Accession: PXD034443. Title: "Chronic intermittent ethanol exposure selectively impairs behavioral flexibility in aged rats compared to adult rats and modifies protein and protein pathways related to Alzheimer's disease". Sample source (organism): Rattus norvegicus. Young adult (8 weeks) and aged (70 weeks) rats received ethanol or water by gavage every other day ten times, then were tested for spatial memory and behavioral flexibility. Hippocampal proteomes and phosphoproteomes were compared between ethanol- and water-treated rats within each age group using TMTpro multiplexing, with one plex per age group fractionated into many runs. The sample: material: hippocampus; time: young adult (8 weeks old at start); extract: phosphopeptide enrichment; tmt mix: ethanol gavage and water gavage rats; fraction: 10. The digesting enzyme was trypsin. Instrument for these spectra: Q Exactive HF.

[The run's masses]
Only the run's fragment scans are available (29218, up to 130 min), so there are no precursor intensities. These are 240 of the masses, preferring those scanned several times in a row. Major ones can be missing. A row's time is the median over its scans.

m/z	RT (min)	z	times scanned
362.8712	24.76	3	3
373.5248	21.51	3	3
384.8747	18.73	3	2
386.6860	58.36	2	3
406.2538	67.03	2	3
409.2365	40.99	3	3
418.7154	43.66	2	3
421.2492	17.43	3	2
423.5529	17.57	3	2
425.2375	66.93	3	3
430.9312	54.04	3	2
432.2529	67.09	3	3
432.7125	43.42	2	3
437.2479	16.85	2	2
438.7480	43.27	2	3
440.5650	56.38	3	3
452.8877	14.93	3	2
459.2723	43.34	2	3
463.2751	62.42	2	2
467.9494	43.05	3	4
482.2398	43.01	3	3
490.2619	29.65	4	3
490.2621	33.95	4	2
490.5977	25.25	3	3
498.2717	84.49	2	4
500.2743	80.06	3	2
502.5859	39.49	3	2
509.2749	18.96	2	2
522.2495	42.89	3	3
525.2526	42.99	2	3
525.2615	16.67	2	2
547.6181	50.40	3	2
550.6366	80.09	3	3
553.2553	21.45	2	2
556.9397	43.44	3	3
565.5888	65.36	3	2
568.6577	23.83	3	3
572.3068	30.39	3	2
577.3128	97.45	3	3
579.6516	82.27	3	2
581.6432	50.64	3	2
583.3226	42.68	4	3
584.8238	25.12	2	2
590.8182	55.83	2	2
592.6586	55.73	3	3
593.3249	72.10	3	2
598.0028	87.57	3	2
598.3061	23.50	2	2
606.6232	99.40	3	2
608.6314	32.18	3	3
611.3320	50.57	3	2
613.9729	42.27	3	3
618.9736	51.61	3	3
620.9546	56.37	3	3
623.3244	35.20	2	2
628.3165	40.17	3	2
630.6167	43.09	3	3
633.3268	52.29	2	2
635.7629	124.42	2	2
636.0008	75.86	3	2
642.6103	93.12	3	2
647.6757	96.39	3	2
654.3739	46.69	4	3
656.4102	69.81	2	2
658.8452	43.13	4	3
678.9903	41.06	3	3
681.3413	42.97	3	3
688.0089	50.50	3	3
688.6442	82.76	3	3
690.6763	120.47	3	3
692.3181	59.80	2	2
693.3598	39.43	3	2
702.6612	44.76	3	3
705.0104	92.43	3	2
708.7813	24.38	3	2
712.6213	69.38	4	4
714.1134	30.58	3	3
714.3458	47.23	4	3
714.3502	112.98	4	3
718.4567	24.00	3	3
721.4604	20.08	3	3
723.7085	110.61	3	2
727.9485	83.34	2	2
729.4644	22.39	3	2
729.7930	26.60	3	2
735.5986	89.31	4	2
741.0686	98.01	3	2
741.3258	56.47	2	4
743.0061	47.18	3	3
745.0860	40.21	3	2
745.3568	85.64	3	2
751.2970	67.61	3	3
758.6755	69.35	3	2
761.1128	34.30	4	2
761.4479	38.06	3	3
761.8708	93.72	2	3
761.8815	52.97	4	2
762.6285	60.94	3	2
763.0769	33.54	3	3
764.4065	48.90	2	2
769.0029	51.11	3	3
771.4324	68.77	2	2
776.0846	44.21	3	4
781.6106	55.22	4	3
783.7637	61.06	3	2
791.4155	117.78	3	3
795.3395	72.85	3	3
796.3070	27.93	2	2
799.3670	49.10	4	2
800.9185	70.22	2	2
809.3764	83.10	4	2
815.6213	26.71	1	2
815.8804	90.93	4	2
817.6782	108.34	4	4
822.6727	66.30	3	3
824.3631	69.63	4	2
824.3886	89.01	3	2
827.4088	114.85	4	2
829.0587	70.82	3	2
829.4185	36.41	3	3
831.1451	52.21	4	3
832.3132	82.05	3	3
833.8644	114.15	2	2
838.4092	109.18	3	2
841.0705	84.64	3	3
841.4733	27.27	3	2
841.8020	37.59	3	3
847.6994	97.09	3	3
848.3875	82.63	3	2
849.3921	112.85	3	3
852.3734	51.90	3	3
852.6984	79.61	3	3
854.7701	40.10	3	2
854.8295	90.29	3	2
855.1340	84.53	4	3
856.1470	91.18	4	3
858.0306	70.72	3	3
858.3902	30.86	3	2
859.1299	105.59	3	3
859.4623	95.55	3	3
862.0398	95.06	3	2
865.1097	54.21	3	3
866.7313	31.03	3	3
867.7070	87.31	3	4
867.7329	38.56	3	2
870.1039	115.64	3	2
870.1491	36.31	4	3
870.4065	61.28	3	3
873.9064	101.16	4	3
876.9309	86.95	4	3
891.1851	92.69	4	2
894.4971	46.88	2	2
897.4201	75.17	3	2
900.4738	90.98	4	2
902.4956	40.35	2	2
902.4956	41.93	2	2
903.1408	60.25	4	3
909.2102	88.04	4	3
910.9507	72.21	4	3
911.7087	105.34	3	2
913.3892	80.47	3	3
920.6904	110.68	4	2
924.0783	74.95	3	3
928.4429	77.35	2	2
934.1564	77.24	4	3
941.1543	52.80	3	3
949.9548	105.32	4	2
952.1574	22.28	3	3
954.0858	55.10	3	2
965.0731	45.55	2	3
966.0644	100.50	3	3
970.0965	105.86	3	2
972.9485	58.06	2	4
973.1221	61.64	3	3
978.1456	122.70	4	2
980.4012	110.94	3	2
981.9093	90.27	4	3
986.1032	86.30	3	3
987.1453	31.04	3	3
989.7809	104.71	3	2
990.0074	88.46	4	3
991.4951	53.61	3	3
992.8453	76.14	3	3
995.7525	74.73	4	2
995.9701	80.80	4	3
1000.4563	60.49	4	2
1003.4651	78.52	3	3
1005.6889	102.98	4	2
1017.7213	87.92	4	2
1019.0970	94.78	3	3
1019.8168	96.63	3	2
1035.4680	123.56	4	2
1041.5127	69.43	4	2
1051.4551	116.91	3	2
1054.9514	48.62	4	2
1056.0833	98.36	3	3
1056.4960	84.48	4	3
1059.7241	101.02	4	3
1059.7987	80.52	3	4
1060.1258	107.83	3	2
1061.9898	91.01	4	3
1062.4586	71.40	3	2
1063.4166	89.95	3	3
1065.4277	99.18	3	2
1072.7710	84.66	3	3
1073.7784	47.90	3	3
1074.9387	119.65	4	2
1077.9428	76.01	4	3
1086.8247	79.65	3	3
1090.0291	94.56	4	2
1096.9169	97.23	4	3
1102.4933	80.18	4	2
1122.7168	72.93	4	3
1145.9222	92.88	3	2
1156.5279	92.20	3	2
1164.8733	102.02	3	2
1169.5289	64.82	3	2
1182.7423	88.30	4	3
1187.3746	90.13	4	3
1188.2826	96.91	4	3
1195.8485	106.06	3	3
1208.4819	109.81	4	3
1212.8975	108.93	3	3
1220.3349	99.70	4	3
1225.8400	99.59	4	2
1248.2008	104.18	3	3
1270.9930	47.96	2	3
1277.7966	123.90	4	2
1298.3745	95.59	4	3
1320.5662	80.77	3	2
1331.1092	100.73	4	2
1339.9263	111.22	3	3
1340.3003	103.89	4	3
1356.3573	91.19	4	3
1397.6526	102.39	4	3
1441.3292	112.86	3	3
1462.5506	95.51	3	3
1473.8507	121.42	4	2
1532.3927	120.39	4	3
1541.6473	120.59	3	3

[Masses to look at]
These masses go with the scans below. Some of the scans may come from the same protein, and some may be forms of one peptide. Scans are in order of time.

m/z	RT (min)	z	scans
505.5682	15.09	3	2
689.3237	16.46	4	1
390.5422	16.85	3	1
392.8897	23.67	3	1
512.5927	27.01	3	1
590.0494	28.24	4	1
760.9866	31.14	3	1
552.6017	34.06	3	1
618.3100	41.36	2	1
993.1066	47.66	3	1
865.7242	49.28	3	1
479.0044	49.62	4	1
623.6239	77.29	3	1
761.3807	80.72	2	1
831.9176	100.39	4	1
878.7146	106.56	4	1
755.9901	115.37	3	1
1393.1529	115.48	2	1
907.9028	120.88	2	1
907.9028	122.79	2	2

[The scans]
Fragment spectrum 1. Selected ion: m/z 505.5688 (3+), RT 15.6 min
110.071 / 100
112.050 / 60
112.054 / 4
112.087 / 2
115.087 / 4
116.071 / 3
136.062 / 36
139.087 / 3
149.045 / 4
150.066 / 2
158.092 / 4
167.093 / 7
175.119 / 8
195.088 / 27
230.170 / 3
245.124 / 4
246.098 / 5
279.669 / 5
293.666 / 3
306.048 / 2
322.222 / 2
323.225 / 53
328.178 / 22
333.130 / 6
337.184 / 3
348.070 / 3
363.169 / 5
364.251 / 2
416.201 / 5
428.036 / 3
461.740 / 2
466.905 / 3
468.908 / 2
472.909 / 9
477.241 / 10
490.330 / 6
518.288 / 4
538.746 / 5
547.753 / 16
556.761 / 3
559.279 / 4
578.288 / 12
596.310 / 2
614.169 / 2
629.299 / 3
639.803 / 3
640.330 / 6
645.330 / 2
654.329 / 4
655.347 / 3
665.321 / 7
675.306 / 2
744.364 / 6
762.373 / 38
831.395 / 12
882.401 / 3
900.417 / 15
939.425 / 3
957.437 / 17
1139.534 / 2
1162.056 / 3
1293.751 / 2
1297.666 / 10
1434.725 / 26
Fragment annotation: 175.119 -> y1 +R, 477.241 -> y5, 578.288 -> y6 +T, 665.321 -> y7 +S, 762.373 -> y8 +P, 293.666 -> b3++ +(tmtpro)-HGS, 158.092 -> y1-NH3, 245.124 -> y2-NH3, 744.364 -> y8-H2O, 831.395 -> y9-H3PO4, 416.201 -> y9-H3PO4++, 655.347 -> b4-H3PO4, 328.178 -> b4-H3PO4++, 472.909 -> parent-H3PO4+++, 110.071 -> imm H, 112.087 -> imm R-NH3
Rank 1: (tmtpro)-HGSS(ph)PSTGASSR
Match confidence: confident, 99%
Source protein: F-box protein 41 (Fbxo41, A0A0G2K9A9)

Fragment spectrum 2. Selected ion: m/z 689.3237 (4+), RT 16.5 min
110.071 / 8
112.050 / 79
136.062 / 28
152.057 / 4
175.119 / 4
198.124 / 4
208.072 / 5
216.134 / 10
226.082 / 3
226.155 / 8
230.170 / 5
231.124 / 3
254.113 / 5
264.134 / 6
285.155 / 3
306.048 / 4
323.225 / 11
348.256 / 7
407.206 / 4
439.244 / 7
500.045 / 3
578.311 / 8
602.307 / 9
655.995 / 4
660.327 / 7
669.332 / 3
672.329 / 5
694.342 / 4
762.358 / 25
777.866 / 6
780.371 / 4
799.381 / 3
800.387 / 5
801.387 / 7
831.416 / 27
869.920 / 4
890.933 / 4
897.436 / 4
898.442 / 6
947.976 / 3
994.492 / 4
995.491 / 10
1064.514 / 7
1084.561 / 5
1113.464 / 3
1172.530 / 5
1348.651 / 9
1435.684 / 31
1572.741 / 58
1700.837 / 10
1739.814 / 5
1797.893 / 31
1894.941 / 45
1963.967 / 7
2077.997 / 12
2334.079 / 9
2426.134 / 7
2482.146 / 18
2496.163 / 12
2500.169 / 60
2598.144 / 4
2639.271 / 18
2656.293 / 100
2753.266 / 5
Fragment annotation: 175.119 -> y1 +R, 1700.837 -> y12, 1797.893 -> y13 +P, 1894.941 -> y14 +P, 947.976 -> y14++, 578.311 -> b3 +(tmtpro)-GSE, 1113.464 -> y10-H2O, 890.933 -> y13-NH3++, 1963.967 -> y15-H3PO4, 762.358 -> b5-H3PO4, 110.071 -> imm H
Rank 1: (tmtpro)-GSEDS(ph)PPK(tmtpro)HSNNNESHSSR
Match confidence: possible, 40%
Other possibilities: (tmtpro)-GSEDSPPK(tmtpro)HSNNNES(ph)HSSR [unlikely, 10%]; (tmtpro)-GSEDSPPK(tmtpro)HSNNNESHS(ph)SR [unlikely, 5%]
Source protein: Phosphatidylserine synthase 1 (Ptdss1, Q5PQL5), if the peptide is right

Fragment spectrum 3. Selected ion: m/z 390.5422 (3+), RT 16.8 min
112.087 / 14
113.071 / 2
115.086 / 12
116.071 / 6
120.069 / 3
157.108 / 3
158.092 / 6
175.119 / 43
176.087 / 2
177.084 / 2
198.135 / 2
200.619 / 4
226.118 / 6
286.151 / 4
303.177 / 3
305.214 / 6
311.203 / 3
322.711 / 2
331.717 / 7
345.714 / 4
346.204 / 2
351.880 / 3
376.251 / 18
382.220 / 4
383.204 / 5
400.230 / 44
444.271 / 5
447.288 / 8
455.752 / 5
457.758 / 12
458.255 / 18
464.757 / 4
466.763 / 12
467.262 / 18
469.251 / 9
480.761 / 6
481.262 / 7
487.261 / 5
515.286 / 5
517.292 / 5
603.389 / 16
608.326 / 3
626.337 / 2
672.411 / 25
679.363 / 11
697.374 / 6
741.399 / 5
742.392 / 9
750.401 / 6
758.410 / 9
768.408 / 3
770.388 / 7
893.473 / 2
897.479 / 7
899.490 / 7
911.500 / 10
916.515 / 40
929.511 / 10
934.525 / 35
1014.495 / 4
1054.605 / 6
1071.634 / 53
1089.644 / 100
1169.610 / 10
Fragment annotation: 175.119 -> y1 +R, 303.177 -> y2 +Q, 400.230 -> y3 +P, 200.619 -> y3++, 376.251 -> b1 +(tmtpro)-A, 447.288 -> b2 +A, 603.389 -> b3 +R, 770.388 -> b4 +S(ph), 157.108 -> y1-H2O, 158.092 -> y1-NH3, 286.151 -> y2-NH3, 382.220 -> y3-H2O, 383.204 -> y3-NH3, 469.251 -> y4-H3PO4, 672.411 -> b4-H3PO4, 742.392 -> a4, 1169.610 -> parent, 112.087 -> imm R-NH3, 305.214 -> intact tag
Rank 1: (tmtpro)-AARS(ph)PQR
Match confidence: confident, 99%
Source protein: Centriole, cilia and spindle-associated protein (Ccsap, A0ABK0LGN9)

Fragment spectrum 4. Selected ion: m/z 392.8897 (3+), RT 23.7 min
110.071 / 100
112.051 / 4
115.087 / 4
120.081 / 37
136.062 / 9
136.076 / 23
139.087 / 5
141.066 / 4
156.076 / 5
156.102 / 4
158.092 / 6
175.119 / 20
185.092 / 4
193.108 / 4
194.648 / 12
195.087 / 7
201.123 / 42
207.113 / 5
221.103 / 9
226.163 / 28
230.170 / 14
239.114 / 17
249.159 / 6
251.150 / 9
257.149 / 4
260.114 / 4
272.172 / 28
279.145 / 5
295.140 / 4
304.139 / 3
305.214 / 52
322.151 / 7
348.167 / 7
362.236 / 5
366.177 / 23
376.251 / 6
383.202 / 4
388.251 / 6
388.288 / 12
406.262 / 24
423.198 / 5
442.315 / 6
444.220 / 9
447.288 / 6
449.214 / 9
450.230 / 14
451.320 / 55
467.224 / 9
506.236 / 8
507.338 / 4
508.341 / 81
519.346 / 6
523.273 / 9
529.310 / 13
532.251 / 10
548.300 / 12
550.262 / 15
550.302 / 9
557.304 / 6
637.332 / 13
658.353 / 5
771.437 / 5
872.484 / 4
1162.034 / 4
Fragment annotation: 451.320 -> y1 +K(tmtpro), 226.163 -> y1++, 508.341 -> y2 +G, 366.177 -> b3 +DIH, 467.224 -> b4 +T, 348.167 -> b3-H2O, 449.214 -> b4-H2O, 550.262 -> b5-H2O, 201.123 -> a2, 221.103 -> int(HT-H2O), 239.114 -> int(HT), 251.150 -> int(IH), 110.071 -> imm H, 305.214 -> intact tag
Rank 1: DIHTTTGK(tmtpro)
Match confidence: probable, 95%
Source protein: Phosphatidylserine synthase 1 (Ptdss1, Q5PQL5)

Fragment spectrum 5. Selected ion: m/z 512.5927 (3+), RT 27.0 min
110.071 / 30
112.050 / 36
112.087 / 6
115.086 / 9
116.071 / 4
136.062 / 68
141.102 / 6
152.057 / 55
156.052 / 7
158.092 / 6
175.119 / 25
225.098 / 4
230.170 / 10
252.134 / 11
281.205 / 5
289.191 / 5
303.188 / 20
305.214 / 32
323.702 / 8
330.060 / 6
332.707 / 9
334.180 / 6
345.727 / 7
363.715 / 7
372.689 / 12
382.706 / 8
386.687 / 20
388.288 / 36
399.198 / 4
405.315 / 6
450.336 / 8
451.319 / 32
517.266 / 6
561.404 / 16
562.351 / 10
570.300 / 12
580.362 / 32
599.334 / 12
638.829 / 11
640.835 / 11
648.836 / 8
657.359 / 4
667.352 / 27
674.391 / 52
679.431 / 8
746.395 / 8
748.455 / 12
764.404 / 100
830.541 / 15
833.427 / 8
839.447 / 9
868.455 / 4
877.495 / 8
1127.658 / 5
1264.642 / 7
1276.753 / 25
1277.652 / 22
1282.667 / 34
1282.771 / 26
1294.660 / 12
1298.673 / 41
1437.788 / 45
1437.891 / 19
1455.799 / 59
Fragment annotation: 175.119 -> y1 +R, 570.300 -> y6, 667.352 -> y7 +P, 334.180 -> y7++, 764.404 -> y8 +P, 382.706 -> y8++, 303.188 -> b3++ +(tmtpro)-GSR, 386.687 -> b4++ +S(ph), 158.092 -> y1-NH3, 399.198 -> y4-NH3, 746.395 -> y8-H2O, 833.427 -> y9-H3PO4, 674.391 -> b4-H3PO4, 252.134 -> int(PPG), 112.087 -> imm R-NH3, 305.214 -> intact tag
Rank 1: (tmtpro)-GSRS(ph)PPGPPGSR
Match confidence: likely, 75%
Source protein: Guanylate cyclase soluble subunit alpha-2 (Gucy1a2, Q9WVI4), if the peptide is right

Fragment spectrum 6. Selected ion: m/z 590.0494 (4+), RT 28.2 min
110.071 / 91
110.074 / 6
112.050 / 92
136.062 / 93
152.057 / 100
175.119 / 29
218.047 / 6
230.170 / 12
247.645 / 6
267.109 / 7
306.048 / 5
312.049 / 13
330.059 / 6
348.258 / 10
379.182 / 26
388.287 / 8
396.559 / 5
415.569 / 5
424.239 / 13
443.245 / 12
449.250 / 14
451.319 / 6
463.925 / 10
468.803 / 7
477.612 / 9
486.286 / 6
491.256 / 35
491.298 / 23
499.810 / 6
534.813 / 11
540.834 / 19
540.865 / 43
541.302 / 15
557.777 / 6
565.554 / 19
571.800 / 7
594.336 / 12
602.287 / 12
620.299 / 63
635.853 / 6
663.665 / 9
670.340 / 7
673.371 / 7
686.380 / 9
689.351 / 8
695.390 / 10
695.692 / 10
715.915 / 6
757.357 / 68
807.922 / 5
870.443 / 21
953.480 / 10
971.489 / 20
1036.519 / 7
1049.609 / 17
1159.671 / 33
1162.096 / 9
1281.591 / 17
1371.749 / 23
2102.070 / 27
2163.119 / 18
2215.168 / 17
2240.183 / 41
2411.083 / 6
Fragment annotation: 175.119 -> y1 +R, 491.256 -> y4 +TTN, 620.299 -> y5 +E, 757.357 -> y6 +H, 379.182 -> y6++, 870.443 -> y7 +L, 971.489 -> y8 +T, 491.298 -> b3++ +(tmtpro)-K(tmtpro)ED, 602.287 -> y5-H2O, 953.480 -> y8-H2O, 594.336 -> b5-H3PO4++, 695.390 -> b7-H3PO4++, 565.554 -> parent-H3PO4++++, 110.071 -> imm H
Rank 1: (tmtpro)-K(tmtpro)EDS(ph)HTTLHETTNR
Match confidence: likely, 80%
Other possibilities: (tmtpro)-K(tmtpro)EDSHT(ph)TLHETTNR [unlikely, 20%]
Source protein: Phospholipid phosphatase 1 (Plpp1, O08564)

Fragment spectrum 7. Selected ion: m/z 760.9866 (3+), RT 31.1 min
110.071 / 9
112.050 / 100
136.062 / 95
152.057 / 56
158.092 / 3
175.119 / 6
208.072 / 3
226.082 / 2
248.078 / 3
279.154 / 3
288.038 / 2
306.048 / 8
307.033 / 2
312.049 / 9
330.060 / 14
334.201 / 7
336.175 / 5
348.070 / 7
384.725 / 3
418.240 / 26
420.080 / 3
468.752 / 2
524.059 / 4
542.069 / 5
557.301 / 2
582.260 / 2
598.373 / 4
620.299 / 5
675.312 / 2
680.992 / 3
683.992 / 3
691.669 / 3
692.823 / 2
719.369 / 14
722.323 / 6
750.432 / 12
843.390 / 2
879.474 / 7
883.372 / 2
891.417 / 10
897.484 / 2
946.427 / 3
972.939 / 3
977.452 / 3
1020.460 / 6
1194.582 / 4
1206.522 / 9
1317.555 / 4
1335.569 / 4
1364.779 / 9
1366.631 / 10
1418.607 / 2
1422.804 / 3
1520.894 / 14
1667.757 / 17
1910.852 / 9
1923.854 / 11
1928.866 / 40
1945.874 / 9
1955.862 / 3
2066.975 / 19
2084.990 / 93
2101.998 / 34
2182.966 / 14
Fragment annotation: 175.119 -> y1 +R, 418.240 -> y4 +VGS, 620.299 -> y6 +SD, 719.369 -> y7 +V, 891.417 -> y9 +GD, 1020.460 -> y10 +E, 1206.522 -> y12 +GE, 1335.569 -> y13 +E, 598.373 -> b2 +(tmtpro)-RH, 158.092 -> y1-NH3, 1317.555 -> y13-H2O, 1418.607 -> y14-H3PO4, 334.201 -> b3-H3PO4++, 977.452 -> b5-H3PO4, 582.260 -> b7-H3PO4++, 883.372 -> b13-H3PO4++, 110.071 -> imm H
Rank 1: (tmtpro)-RHS(ph)T(ph)EGEEGDVSDVGSR
Match confidence: probable, 90%
Source protein: F-box protein 41 (Fbxo41, A0A0G2K9A9)

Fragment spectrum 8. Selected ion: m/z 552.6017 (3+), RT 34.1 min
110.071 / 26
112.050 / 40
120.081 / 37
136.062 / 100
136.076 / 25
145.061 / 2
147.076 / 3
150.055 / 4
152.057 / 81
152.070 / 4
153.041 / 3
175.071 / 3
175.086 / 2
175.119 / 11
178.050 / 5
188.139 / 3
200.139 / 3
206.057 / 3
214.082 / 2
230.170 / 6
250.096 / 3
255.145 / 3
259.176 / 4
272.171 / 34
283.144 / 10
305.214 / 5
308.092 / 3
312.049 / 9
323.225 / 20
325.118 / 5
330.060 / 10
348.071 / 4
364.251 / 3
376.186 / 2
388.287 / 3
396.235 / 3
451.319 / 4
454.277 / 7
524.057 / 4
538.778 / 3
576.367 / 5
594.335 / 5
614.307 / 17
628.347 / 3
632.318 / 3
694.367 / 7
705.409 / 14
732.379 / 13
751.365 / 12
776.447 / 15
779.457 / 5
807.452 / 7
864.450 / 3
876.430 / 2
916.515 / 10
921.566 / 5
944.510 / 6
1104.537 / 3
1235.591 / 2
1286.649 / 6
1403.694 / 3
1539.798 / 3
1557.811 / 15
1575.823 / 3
Fragment annotation: 175.119 -> y1 +R, 272.171 -> y2 +P, 694.367 -> b4, 807.452 -> b5 +L, 944.510 -> b6 +H, 1104.537 -> b7 +C(cam), 255.145 -> y2-NH3, 454.277 -> y4-H3PO4, 614.307 -> y5-H3PO4, 751.365 -> y6-H3PO4, 376.186 -> y6-H3PO4++, 864.450 -> y7-H3PO4, 1286.649 -> b9-H3PO4, 364.251 -> a1, 779.457 -> a5, 916.515 -> a6, 110.071 -> imm H, 305.214 -> intact tag
Rank 1: (tmtpro)-SSQSLHC(cam)LS(ph)PR
Match confidence: confident, 99%
Source protein: Copine-6 (Cpne6, A6KH05)

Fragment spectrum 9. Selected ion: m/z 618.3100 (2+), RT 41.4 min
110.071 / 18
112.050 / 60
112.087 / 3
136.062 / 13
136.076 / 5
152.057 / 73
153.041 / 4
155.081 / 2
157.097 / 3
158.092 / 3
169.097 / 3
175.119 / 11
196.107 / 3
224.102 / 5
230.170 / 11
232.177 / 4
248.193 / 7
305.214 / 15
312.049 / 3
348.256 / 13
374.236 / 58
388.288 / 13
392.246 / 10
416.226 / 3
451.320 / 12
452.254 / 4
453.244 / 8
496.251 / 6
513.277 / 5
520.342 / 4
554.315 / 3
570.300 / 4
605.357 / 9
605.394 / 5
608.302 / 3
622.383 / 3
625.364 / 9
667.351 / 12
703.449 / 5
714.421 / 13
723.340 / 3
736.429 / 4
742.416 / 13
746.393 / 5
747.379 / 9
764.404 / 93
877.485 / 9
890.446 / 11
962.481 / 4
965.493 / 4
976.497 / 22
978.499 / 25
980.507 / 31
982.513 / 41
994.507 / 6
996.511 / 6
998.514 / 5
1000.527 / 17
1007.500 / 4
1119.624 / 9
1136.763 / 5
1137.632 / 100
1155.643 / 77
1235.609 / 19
Fragment annotation: 175.119 -> y1 +R, 416.226 -> y4 +PGS, 513.277 -> y5 +P, 570.300 -> y6 +G, 667.351 -> y7 +P, 764.404 -> y8 +P, 723.340 -> b4, 158.092 -> y1-NH3, 496.251 -> y5-NH3, 746.393 -> y8-H2O, 747.379 -> y8-NH3, 625.364 -> b4-H3PO4, 1235.609 -> parent, 112.087 -> imm R-NH3, 305.214 -> intact tag
Rank 1: (tmtpro)-S(ph)PPGPPGSR
Match confidence: confident, 99%
Source protein: Guanylate cyclase soluble subunit alpha-2 (Gucy1a2, Q9WVI4)

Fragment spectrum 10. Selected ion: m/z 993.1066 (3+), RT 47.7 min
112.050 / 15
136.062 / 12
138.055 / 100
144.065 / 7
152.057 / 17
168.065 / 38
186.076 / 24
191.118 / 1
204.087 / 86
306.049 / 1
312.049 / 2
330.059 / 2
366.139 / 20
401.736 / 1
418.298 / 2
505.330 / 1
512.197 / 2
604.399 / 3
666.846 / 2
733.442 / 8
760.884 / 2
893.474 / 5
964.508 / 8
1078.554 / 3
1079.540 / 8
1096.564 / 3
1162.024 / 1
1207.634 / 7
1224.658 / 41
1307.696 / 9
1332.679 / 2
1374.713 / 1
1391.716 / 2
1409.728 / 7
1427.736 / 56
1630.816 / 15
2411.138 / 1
Fragment annotation: no assignments
Rank 1: no confident match

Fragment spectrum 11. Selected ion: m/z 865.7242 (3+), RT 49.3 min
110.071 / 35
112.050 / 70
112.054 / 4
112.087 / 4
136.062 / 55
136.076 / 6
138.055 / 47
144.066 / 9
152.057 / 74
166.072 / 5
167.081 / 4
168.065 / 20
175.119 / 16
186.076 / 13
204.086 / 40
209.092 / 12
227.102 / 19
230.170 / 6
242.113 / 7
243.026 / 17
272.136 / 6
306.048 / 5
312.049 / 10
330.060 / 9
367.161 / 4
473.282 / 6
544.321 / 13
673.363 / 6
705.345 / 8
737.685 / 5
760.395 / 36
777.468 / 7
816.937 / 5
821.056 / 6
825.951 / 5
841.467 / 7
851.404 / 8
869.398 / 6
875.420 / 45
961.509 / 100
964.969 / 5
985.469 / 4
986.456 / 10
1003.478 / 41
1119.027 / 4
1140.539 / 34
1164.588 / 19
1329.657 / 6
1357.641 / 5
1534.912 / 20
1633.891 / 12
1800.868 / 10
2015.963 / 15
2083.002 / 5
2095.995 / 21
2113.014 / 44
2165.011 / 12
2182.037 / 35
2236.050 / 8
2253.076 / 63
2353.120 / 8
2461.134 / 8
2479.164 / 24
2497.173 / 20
Fragment annotation: 175.119 -> y1 +R, 473.282 -> y4 +AIN, 544.321 -> y5 +A, 673.363 -> y6 +E, 760.395 -> y7 +S, 875.420 -> y8 +D, 1003.478 -> y9 +Q, 1140.539 -> y10 +H, 851.404 -> y14++, 1800.868 -> y15 +V, 964.969 -> y16++ +Q, 2015.963 -> y17 +S, 2113.014 -> y18 +P, 144.066 -> b1 +(ac)-T, 272.136 -> y2-NH3, 985.469 -> y9-H2O, 986.456 -> y9-NH3, 2095.995 -> y18-NH3, 2182.037 -> y19-H3PO4, 2253.076 -> y20-H3PO4, 227.102 -> b2-H2O, 1357.641 -> b12-H3PO4, 869.398 -> b15-H3PO4++, 110.071 -> imm H, 112.087 -> imm R-NH3, 136.076 -> imm Y
Rank 1: (ac)-TTAS(ph)PSQVRQNYHQDSEAAINR
Match confidence: probable, 90%
Other possibilities: (ac)-TT(ph)ASPSQVRQNYHQDSEAAINR [unlikely, 10%]
Source protein: Ferritin heavy chain (Fth1, P19132)

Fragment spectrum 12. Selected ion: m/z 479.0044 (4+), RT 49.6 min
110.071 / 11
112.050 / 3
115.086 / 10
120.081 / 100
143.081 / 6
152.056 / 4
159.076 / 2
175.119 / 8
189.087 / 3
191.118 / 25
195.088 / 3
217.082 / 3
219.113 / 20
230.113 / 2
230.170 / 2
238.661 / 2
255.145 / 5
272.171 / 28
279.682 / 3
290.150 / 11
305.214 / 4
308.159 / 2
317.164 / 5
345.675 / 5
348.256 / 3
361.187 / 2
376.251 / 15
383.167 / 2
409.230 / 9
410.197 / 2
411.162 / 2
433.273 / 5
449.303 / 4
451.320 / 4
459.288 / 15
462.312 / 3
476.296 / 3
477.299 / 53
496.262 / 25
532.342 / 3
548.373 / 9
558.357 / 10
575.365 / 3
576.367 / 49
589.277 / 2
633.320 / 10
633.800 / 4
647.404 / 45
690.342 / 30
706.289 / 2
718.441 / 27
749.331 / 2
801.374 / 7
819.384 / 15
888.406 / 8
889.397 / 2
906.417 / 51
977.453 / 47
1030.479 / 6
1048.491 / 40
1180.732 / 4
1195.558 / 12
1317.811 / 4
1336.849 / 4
Fragment annotation: 175.119 -> y1 +R, 272.171 -> y2 +P, 409.230 -> y3 +H, 496.262 -> y4 +S, 633.320 -> y5 +H, 317.164 -> y5++, 690.342 -> y6 +G, 345.675 -> y6++, 819.384 -> y7 +E, 410.197 -> y7++, 906.417 -> y8 +S, 977.453 -> y9 +A, 1048.491 -> y10 +A, 1195.558 -> y11 +F, 633.800 -> y12++ +A, 376.251 -> b1 +(tmtpro)-A, 477.299 -> b2 +T, 576.367 -> b3 +V, 647.404 -> b4 +A, 718.441 -> b5 +A, 255.145 -> y2-NH3, 308.159 -> y5-H2O++, 801.374 -> y7-H2O, 888.406 -> y8-H2O, 889.397 -> y8-NH3, 1030.479 -> y10-H2O, 589.277 -> y11-H2O++, 459.288 -> b2-H2O, 558.357 -> b3-H2O, 348.256 -> a1, 449.303 -> a2, 548.373 -> a3, 115.086 -> int(AA-CO), 143.081 -> int(AA), 159.076 -> int(AS), 189.087 -> int(SE-CO), 191.118 -> int(AF-CO), 195.088 -> int(GH), 217.082 -> int(SE), 219.113 -> int(AF), 230.113 -> int(AAS), 290.150 -> int(AAF), 361.187 -> int(AAFA), 411.162 -> int(SEGH), 110.071 -> imm H, 120.081 -> imm F, 305.214 -> intact tag
Rank 1: (tmtpro)-ATVAAFAASEGHSHPR
Match confidence: confident, 99%
Source protein: Protein lin-7 homolog C (Lin7c, Q792I0) (or a close relative)

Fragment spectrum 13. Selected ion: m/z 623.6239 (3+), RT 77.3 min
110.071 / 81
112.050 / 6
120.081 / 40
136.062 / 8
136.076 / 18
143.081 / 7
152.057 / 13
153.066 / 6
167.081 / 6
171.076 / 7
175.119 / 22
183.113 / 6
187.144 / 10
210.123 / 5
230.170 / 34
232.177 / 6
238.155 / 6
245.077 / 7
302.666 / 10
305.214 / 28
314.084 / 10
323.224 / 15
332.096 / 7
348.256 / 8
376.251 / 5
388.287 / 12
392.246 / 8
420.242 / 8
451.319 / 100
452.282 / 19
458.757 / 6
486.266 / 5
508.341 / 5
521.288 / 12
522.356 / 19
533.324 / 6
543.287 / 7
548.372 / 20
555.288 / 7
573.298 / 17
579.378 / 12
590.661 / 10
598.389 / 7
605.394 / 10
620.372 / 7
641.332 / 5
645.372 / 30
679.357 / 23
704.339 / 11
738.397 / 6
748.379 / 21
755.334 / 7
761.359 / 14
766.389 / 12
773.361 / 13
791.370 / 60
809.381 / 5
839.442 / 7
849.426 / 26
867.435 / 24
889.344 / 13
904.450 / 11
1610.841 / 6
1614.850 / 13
Fragment annotation: 175.119 -> y1 +R, 889.344 -> y7, 392.246 -> b1 +(tmtpro)-S, 521.288 -> b2 +E, 679.357 -> b4 +TG, 766.389 -> b5 +S, 867.435 -> b6 +T, 486.266 -> y4-H3PO4, 573.298 -> y5-H3PO4, 704.339 -> y6-H3PO4, 791.370 -> y7-H3PO4, 904.450 -> y8-H3PO4, 748.379 -> b5-H2O, 849.426 -> b6-H2O, 738.397 -> a5, 839.442 -> a6, 305.214 -> intact tag
Rank 1: (tmtpro)-SETGSTISMSS(ph)LER
Match confidence: probable, 85%
Other possibilities: (tmtpro)-SETGSTISMS(ph)SLER [unlikely, 10%]
Source protein: Adhesion G protein-coupled receptor B3 (Adgrb3, D4A831)

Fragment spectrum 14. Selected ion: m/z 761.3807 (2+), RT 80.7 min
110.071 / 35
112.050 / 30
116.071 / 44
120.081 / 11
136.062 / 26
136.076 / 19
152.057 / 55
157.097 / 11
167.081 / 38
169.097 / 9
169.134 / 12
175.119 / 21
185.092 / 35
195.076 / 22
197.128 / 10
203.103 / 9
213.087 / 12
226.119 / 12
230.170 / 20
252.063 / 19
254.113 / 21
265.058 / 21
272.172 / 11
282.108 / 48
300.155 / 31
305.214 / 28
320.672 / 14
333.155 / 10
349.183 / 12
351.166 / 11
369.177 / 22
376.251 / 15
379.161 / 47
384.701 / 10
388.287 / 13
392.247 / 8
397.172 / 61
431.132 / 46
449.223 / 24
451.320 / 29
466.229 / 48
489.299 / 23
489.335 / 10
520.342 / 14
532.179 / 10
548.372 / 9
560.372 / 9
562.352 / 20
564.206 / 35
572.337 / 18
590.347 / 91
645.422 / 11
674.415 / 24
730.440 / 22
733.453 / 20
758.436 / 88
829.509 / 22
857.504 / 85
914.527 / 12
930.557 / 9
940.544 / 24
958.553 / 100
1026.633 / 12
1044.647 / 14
Fragment annotation: 116.071 -> y1 +P, 203.103 -> y2 +S, 300.155 -> y3 +P, 564.206 -> y5 +PS(ph), 489.299 -> b2 +(tmtpro)-PS, 590.347 -> b3 +T, 758.436 -> b5 +PA, 857.504 -> b6 +V, 958.553 -> b7 +T, 185.092 -> y2-H2O, 369.177 -> y4-H3PO4, 466.229 -> y5-H3PO4, 572.337 -> b3-H2O, 940.544 -> b7-H2O, 562.352 -> a3, 730.440 -> a5, 829.509 -> a6, 930.557 -> a7, 169.097 -> int(PA), 265.058 -> int(PS(ph)), 305.214 -> intact tag
Rank 1: (tmtpro)-PSTPAVTPS(ph)PSP
Match confidence: likely, 65%
Other possibilities: (tmtpro)-PSTPAVTPSPS(ph)P [unlikely, 30%]
Source protein: Copine-6 (Cpne6, A6KH05)

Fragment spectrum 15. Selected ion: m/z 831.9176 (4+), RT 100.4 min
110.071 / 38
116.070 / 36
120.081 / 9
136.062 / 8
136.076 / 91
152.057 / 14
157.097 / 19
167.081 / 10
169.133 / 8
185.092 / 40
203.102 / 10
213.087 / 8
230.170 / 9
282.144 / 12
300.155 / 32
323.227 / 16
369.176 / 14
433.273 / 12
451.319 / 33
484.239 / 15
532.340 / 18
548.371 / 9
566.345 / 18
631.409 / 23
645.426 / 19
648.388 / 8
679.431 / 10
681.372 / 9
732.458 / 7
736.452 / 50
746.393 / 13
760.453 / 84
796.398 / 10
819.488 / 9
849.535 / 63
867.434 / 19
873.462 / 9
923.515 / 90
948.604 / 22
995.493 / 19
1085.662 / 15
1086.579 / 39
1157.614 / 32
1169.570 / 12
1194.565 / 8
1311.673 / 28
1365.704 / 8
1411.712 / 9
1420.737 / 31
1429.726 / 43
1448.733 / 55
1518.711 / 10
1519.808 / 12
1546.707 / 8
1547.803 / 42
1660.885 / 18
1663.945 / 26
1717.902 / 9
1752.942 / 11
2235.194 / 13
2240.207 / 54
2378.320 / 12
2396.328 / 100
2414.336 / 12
Fragment annotation: 116.070 -> y1 +P, 203.102 -> y2 +S, 300.155 -> y3 +P, 484.239 -> y5 +PS, 433.273 -> b1 +(tmtpro)-Q, 532.340 -> b2 +V, 631.409 -> b3 +V, 760.453 -> b4 +E, 923.515 -> b5 +Y, 1086.579 -> b6 +Y, 1157.614 -> b7 +A, 1429.726 -> b10 +SQG, 185.092 -> y2-H2O, 282.144 -> y3-H2O, 369.176 -> y4-H2O, 1411.712 -> b10-H2O, 1420.737 -> b25-H3PO4++, 732.458 -> a4, 136.076 -> imm Y
Rank 1: (tmtpro)-QVVEYYASQGIS(ph)PGAPRPSTPAVTPSPSP
Match confidence: possible, 55%
Other possibilities: (tmtpro)-QVVEYYASQGISPGAPRPST(ph)PAVTPSPSP [unlikely, 15%]; (tmtpro)-QVVEYYASQGISPGAPRPSTPAVT(ph)PSPSP [unlikely, 10%]; (tmtpro)-QVVEYYASQGISPGAPRPS(ph)TPAVTPSPSP [unlikely, 5%]
Source protein: Copine-6 (Cpne6, A6KH05)

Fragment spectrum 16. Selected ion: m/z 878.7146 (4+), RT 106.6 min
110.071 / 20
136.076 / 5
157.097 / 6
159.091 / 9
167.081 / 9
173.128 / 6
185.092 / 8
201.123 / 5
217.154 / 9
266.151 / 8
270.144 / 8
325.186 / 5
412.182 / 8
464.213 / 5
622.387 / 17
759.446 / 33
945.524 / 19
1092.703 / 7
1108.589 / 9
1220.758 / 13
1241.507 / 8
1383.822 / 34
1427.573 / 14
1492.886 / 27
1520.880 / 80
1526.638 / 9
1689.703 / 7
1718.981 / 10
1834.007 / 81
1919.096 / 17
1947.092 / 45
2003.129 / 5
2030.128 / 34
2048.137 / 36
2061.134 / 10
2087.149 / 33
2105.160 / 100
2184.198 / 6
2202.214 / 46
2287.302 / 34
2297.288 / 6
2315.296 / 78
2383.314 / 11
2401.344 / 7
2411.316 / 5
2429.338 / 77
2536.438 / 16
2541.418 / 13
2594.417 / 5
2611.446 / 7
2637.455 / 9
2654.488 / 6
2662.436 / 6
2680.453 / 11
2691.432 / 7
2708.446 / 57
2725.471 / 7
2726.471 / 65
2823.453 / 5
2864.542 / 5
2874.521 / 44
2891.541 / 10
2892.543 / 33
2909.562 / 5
Fragment annotation: 217.154 -> y2 +VV, 1092.703 -> b4, 1220.758 -> b5 +Q, 1383.822 -> b6 +Y, 1520.880 -> b7 +H, 1718.981 -> b9 +PT, 1834.007 -> b10 +D, 1947.092 -> b11 +I, 2048.137 -> b12 +T, 2105.160 -> b13 +G, 2202.214 -> b14 +P, 2315.296 -> b15 +L, 2429.338 -> b16 +N, 2030.128 -> b12-H2O, 2087.149 -> b13-H2O, 2184.198 -> b14-H2O, 2297.288 -> b15-H2O, 2411.316 -> b16-H2O, 2611.446 -> b18-H3PO4, 2691.432 -> b18-H2O, 2726.471 -> b19-H3PO4, 1492.886 -> a7, 1919.096 -> a11, 2287.302 -> a15, 2401.344 -> a16, 157.097 -> int(PS-CO), 167.081 -> int(PS-H2O), 173.128 -> int(TV-CO), 185.092 -> int(PS), 201.123 -> int(TV), 325.186 -> int(PLN), 110.071 -> imm H, 136.076 -> imm Y
Rank 1: (tmtpro)-K(tmtpro)NLQQYHPTDITGPLNLS(ph)DPSVSTVV
Match confidence: possible, 40%
Other possibilities: (tmtpro)-K(tmtpro)NLQQYHPTDITGPLNLSDPS(ph)VSTVV [unlikely, 25%]; (tmtpro)-K(tmtpro)NLQQYHPTDITGPLNLSDPSVS(ph)TVV [unlikely, 20%]; (tmtpro)-K(tmtpro)NLQQYHPTDITGPLNLSDPSVST(ph)VV [unlikely, 5%]
Source protein: Isoform E of Glutamate receptor ionotropic, NMDA 1 (Grin1, P35439-5)

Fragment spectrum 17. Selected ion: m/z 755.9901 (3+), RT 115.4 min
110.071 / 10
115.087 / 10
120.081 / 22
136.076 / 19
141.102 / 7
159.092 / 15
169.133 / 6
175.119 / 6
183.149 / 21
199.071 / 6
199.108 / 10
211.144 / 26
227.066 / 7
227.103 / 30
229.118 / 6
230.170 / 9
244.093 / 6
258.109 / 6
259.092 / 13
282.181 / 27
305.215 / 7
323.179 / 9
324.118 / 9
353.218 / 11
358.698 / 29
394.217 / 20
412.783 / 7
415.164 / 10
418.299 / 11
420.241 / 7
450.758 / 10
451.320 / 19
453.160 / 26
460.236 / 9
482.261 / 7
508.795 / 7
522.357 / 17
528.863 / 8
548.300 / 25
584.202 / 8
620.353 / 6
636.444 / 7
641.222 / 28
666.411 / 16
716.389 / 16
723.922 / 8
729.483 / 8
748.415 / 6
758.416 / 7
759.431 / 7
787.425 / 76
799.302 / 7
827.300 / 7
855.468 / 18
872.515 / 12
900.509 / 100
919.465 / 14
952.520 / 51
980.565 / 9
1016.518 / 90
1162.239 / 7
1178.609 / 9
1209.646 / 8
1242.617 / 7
Fragment annotation: 175.119 -> y1 +R, 919.465 -> y9, 460.236 -> y9++, 1016.518 -> y10 +P, 1242.617 -> y12 +PE, 758.416 -> y8-CH4SO, 855.468 -> y9-CH4SO, 952.520 -> y10-CH4SO, 1178.609 -> y12-CH4SO, 227.066 -> b2-H3PO4, 324.118 -> b3-H3PO4, 453.160 -> b4-H3PO4, 584.202 -> b5-H3PO4, 641.222 -> b6-H3PO4, 827.300 -> b7-H3PO4, 415.164 -> int(PEMG), 159.092 -> imm W
Rank 1: (ac)-S(ph)DPEMGWVPEPPAM(ox)TLGASR
Match confidence: confident, 99%
Source protein: Copine-6 (Cpne6, A6KH05)

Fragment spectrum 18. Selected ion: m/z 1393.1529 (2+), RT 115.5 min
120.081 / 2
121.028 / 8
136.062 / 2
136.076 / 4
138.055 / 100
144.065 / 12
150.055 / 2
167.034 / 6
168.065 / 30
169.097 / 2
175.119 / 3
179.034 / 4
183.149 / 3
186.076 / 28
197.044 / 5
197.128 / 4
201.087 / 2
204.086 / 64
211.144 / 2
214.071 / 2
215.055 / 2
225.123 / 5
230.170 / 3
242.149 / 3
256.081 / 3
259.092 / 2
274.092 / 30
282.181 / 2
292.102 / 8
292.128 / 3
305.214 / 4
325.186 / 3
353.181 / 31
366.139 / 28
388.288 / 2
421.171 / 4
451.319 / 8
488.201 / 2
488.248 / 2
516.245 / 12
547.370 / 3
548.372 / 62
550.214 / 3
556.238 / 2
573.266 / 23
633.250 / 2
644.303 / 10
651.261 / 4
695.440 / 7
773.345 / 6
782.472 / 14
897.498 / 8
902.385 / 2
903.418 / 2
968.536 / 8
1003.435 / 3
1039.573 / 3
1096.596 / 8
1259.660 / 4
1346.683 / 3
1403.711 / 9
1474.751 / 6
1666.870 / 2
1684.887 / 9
Fragment annotation: 451.319 -> y1 +K(tmtpro), 548.372 -> y2 +P, 695.440 -> y3 +F, 782.472 -> y4 +S, 897.498 -> y5 +D, 968.536 -> y6 +A, 1039.573 -> y7 +A, 1096.596 -> y8 +G, 1259.660 -> y9 +Y, 1346.683 -> y10 +S, 1403.711 -> y11 +G, 1474.751 -> y12 +A, 1684.887 -> y14 +PL, 1666.870 -> y14-H2O, 225.123 -> b2-H3PO4, 353.181 -> b3-H3PO4, 516.245 -> b4-H3PO4, 573.266 -> b5-H3PO4, 644.303 -> b6-H3PO4, 773.345 -> b7-H3PO4, 902.385 -> b8-H3PO4, 1003.435 -> b9-H3PO4, 242.149 -> int(LAG), 282.181 -> int(PLA), 292.128 -> int(YGA), 421.171 -> int(YGAE), 120.081 -> imm F, 136.076 -> imm Y, 305.214 -> intact tag
Rank 1: (ac)-S(ph)LQYGAEETPLAGSYGAADSFPK(tmtpro)
Match confidence: confident, 99%
Source protein: Ras-related GTP-binding protein (Rragc, Q0D2L6)

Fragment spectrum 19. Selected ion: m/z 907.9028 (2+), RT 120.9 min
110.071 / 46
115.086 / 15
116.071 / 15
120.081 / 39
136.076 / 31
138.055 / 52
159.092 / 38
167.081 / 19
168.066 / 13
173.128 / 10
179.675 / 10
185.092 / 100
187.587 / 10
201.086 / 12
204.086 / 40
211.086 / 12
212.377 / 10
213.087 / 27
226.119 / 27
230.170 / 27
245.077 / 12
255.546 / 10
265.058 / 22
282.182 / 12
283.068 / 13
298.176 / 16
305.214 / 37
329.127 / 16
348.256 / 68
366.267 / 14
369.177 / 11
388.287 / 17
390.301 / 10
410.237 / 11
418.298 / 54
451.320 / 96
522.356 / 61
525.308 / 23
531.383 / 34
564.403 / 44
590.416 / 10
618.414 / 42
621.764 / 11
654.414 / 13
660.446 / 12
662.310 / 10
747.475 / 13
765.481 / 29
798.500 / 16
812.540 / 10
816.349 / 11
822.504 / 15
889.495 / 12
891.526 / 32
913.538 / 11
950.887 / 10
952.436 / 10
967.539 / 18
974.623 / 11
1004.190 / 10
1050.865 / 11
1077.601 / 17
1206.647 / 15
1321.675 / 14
Fragment annotation: 116.071 -> y1 +P, 283.068 -> y2 +S(ph), 418.298 -> b1 +(tmtpro)-I, 531.383 -> b2 +L, 618.414 -> b3 +S, 765.481 -> b4 +F, 822.504 -> b5 +G, 185.092 -> y2-H3PO4, 265.058 -> y2-H2O, 298.176 -> y3-H3PO4, 747.475 -> b4-H2O, 891.526 -> b6-H3PO4, 1077.601 -> b7-H3PO4, 1206.647 -> b8-H3PO4, 1321.675 -> b9-H3PO4, 390.301 -> a1, 590.416 -> a3, 120.081 -> imm F, 159.092 -> imm W, 305.214 -> intact tag
Rank 1: (tmtpro)-ILSFGS(ph)WEDLS(ph)P
Match confidence: confident, 99%
Source protein: F-box only protein 6 (Fbxo6, Q923V4)

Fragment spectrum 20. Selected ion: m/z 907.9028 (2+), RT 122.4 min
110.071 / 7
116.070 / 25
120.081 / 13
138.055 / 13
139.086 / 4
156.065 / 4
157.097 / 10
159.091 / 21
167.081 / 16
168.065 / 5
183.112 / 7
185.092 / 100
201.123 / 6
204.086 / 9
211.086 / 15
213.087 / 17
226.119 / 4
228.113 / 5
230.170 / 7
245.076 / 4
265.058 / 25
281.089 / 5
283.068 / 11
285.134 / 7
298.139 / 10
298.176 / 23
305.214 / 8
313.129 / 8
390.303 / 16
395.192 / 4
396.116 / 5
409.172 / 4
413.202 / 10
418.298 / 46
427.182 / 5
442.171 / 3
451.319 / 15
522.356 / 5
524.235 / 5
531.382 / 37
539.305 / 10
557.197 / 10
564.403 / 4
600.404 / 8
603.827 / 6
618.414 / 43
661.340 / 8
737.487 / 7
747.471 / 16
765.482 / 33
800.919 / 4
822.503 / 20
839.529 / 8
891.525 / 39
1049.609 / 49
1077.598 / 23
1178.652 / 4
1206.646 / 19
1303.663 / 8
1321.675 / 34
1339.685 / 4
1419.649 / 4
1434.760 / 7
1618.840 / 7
Same precursor as scan 19, but 2 min later. Recurring here: that scan's b1, b2, b3, b4, b5, y1 and y2.
Fragment annotation: 116.070 -> y1 +P, 283.068 -> y2 +S(ph), 418.298 -> b1 +(tmtpro)-I, 531.382 -> b2 +L, 618.414 -> b3 +S, 765.482 -> b4 +F, 822.503 -> b5 +G, 1419.649 -> b9, 185.092 -> y2-H3PO4, 265.058 -> y2-H2O, 298.176 -> y3-H3PO4, 413.202 -> y4-H3PO4, 600.404 -> b3-H2O, 747.471 -> b4-H2O, 891.525 -> b6-H3PO4, 1077.598 -> b7-H3PO4, 1206.646 -> b8-H3PO4, 1321.675 -> b9-H3PO4, 1434.760 -> b10-H3PO4, 390.303 -> a1, 737.487 -> a4, 183.112 -> int(LS-H2O), 201.123 -> int(LS), 245.076 -> int(ED), 281.089 -> int(LS(ph)), 396.116 -> int(DLS(ph)), 120.081 -> imm F, 159.091 -> imm W, 305.214 -> intact tag
Rank 1: (tmtpro)-ILSFGS(ph)WEDLS(ph)P
Match confidence: confident, 99%
Source protein: F-box only protein 6 (Fbxo6, Q923V4)

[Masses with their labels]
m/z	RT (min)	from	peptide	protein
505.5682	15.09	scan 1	(tmtpro)-HGSS(ph)PSTGASSR	Fbxo41
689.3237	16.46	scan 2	(tmtpro)-GSEDS(ph)PPK(tmtpro)HSNNNESHSSR (only a guess)	Ptdss1, if the peptide is right
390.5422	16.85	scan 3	(tmtpro)-AARS(ph)PQR	Ccsap
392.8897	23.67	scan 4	DIHTTTGK(tmtpro)	Ptdss1
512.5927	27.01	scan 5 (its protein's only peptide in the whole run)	(tmtpro)-GSRS(ph)PPGPPGSR (uncertain)	Gucy1a2, if the peptide is right (rests on one peptide)
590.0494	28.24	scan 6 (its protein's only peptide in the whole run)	(tmtpro)-K(tmtpro)EDS(ph)HTTLHETTNR (site uncertain)	Plpp1 (rests on one peptide)
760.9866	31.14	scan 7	(tmtpro)-RHS(ph)T(ph)EGEEGDVSDVGSR	Fbxo41
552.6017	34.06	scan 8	(tmtpro)-SSQSLHC(cam)LS(ph)PR	Cpne6
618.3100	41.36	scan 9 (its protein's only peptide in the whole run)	(tmtpro)-S(ph)PPGPPGSR	Gucy1a2 (rests on one peptide)
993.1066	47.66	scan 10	unknown	-
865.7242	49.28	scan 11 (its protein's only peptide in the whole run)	(ac)-TTAS(ph)PSQVRQNYHQDSEAAINR (site uncertain)	Fth1 (rests on one peptide)
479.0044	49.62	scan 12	(tmtpro)-ATVAAFAASEGHSHPR	Lin7c (or a close relative)
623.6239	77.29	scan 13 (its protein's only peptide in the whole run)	(tmtpro)-SETGSTISMSS(ph)LER (site uncertain)	Adgrb3 (rests on one peptide)
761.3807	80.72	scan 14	(tmtpro)-PSTPAVTPS(ph)PSP (site uncertain)	Cpne6
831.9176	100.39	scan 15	(tmtpro)-QVVEYYASQGIS(ph)PGAPRPSTPAVTPSPSP (site uncertain)	Cpne6
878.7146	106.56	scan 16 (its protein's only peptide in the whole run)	(tmtpro)-K(tmtpro)NLQQYHPTDITGPLNLS(ph)DPSVSTVV (site uncertain)	Grin1 (rests on one peptide)
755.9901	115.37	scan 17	(ac)-S(ph)DPEMGWVPEPPAM(ox)TLGASR	Cpne6
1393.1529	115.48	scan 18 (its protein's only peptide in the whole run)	(ac)-S(ph)LQYGAEETPLAGSYGAADSFPK(tmtpro)	Rragc (rests on one peptide)
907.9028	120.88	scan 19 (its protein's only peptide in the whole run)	(tmtpro)-ILSFGS(ph)WEDLS(ph)P	Fbxo6 (rests on one peptide)
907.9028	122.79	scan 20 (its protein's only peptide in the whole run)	(tmtpro)-ILSFGS(ph)WEDLS(ph)P	Fbxo6 (rests on one peptide)

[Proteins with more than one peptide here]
- Scans 1 and 7: 2 peptides of F-box protein 41 (Fbxo41, A0A0G2K9A9). These scans cover residues 393-404 and 474-490 of its 952 residues.
- Scans 8, 14, 15 and 17: 4 peptides of Copine-6 (Cpne6, A6KH05). These scans cover residues 2-21, 322-332 and 529-557 of its 557 residues.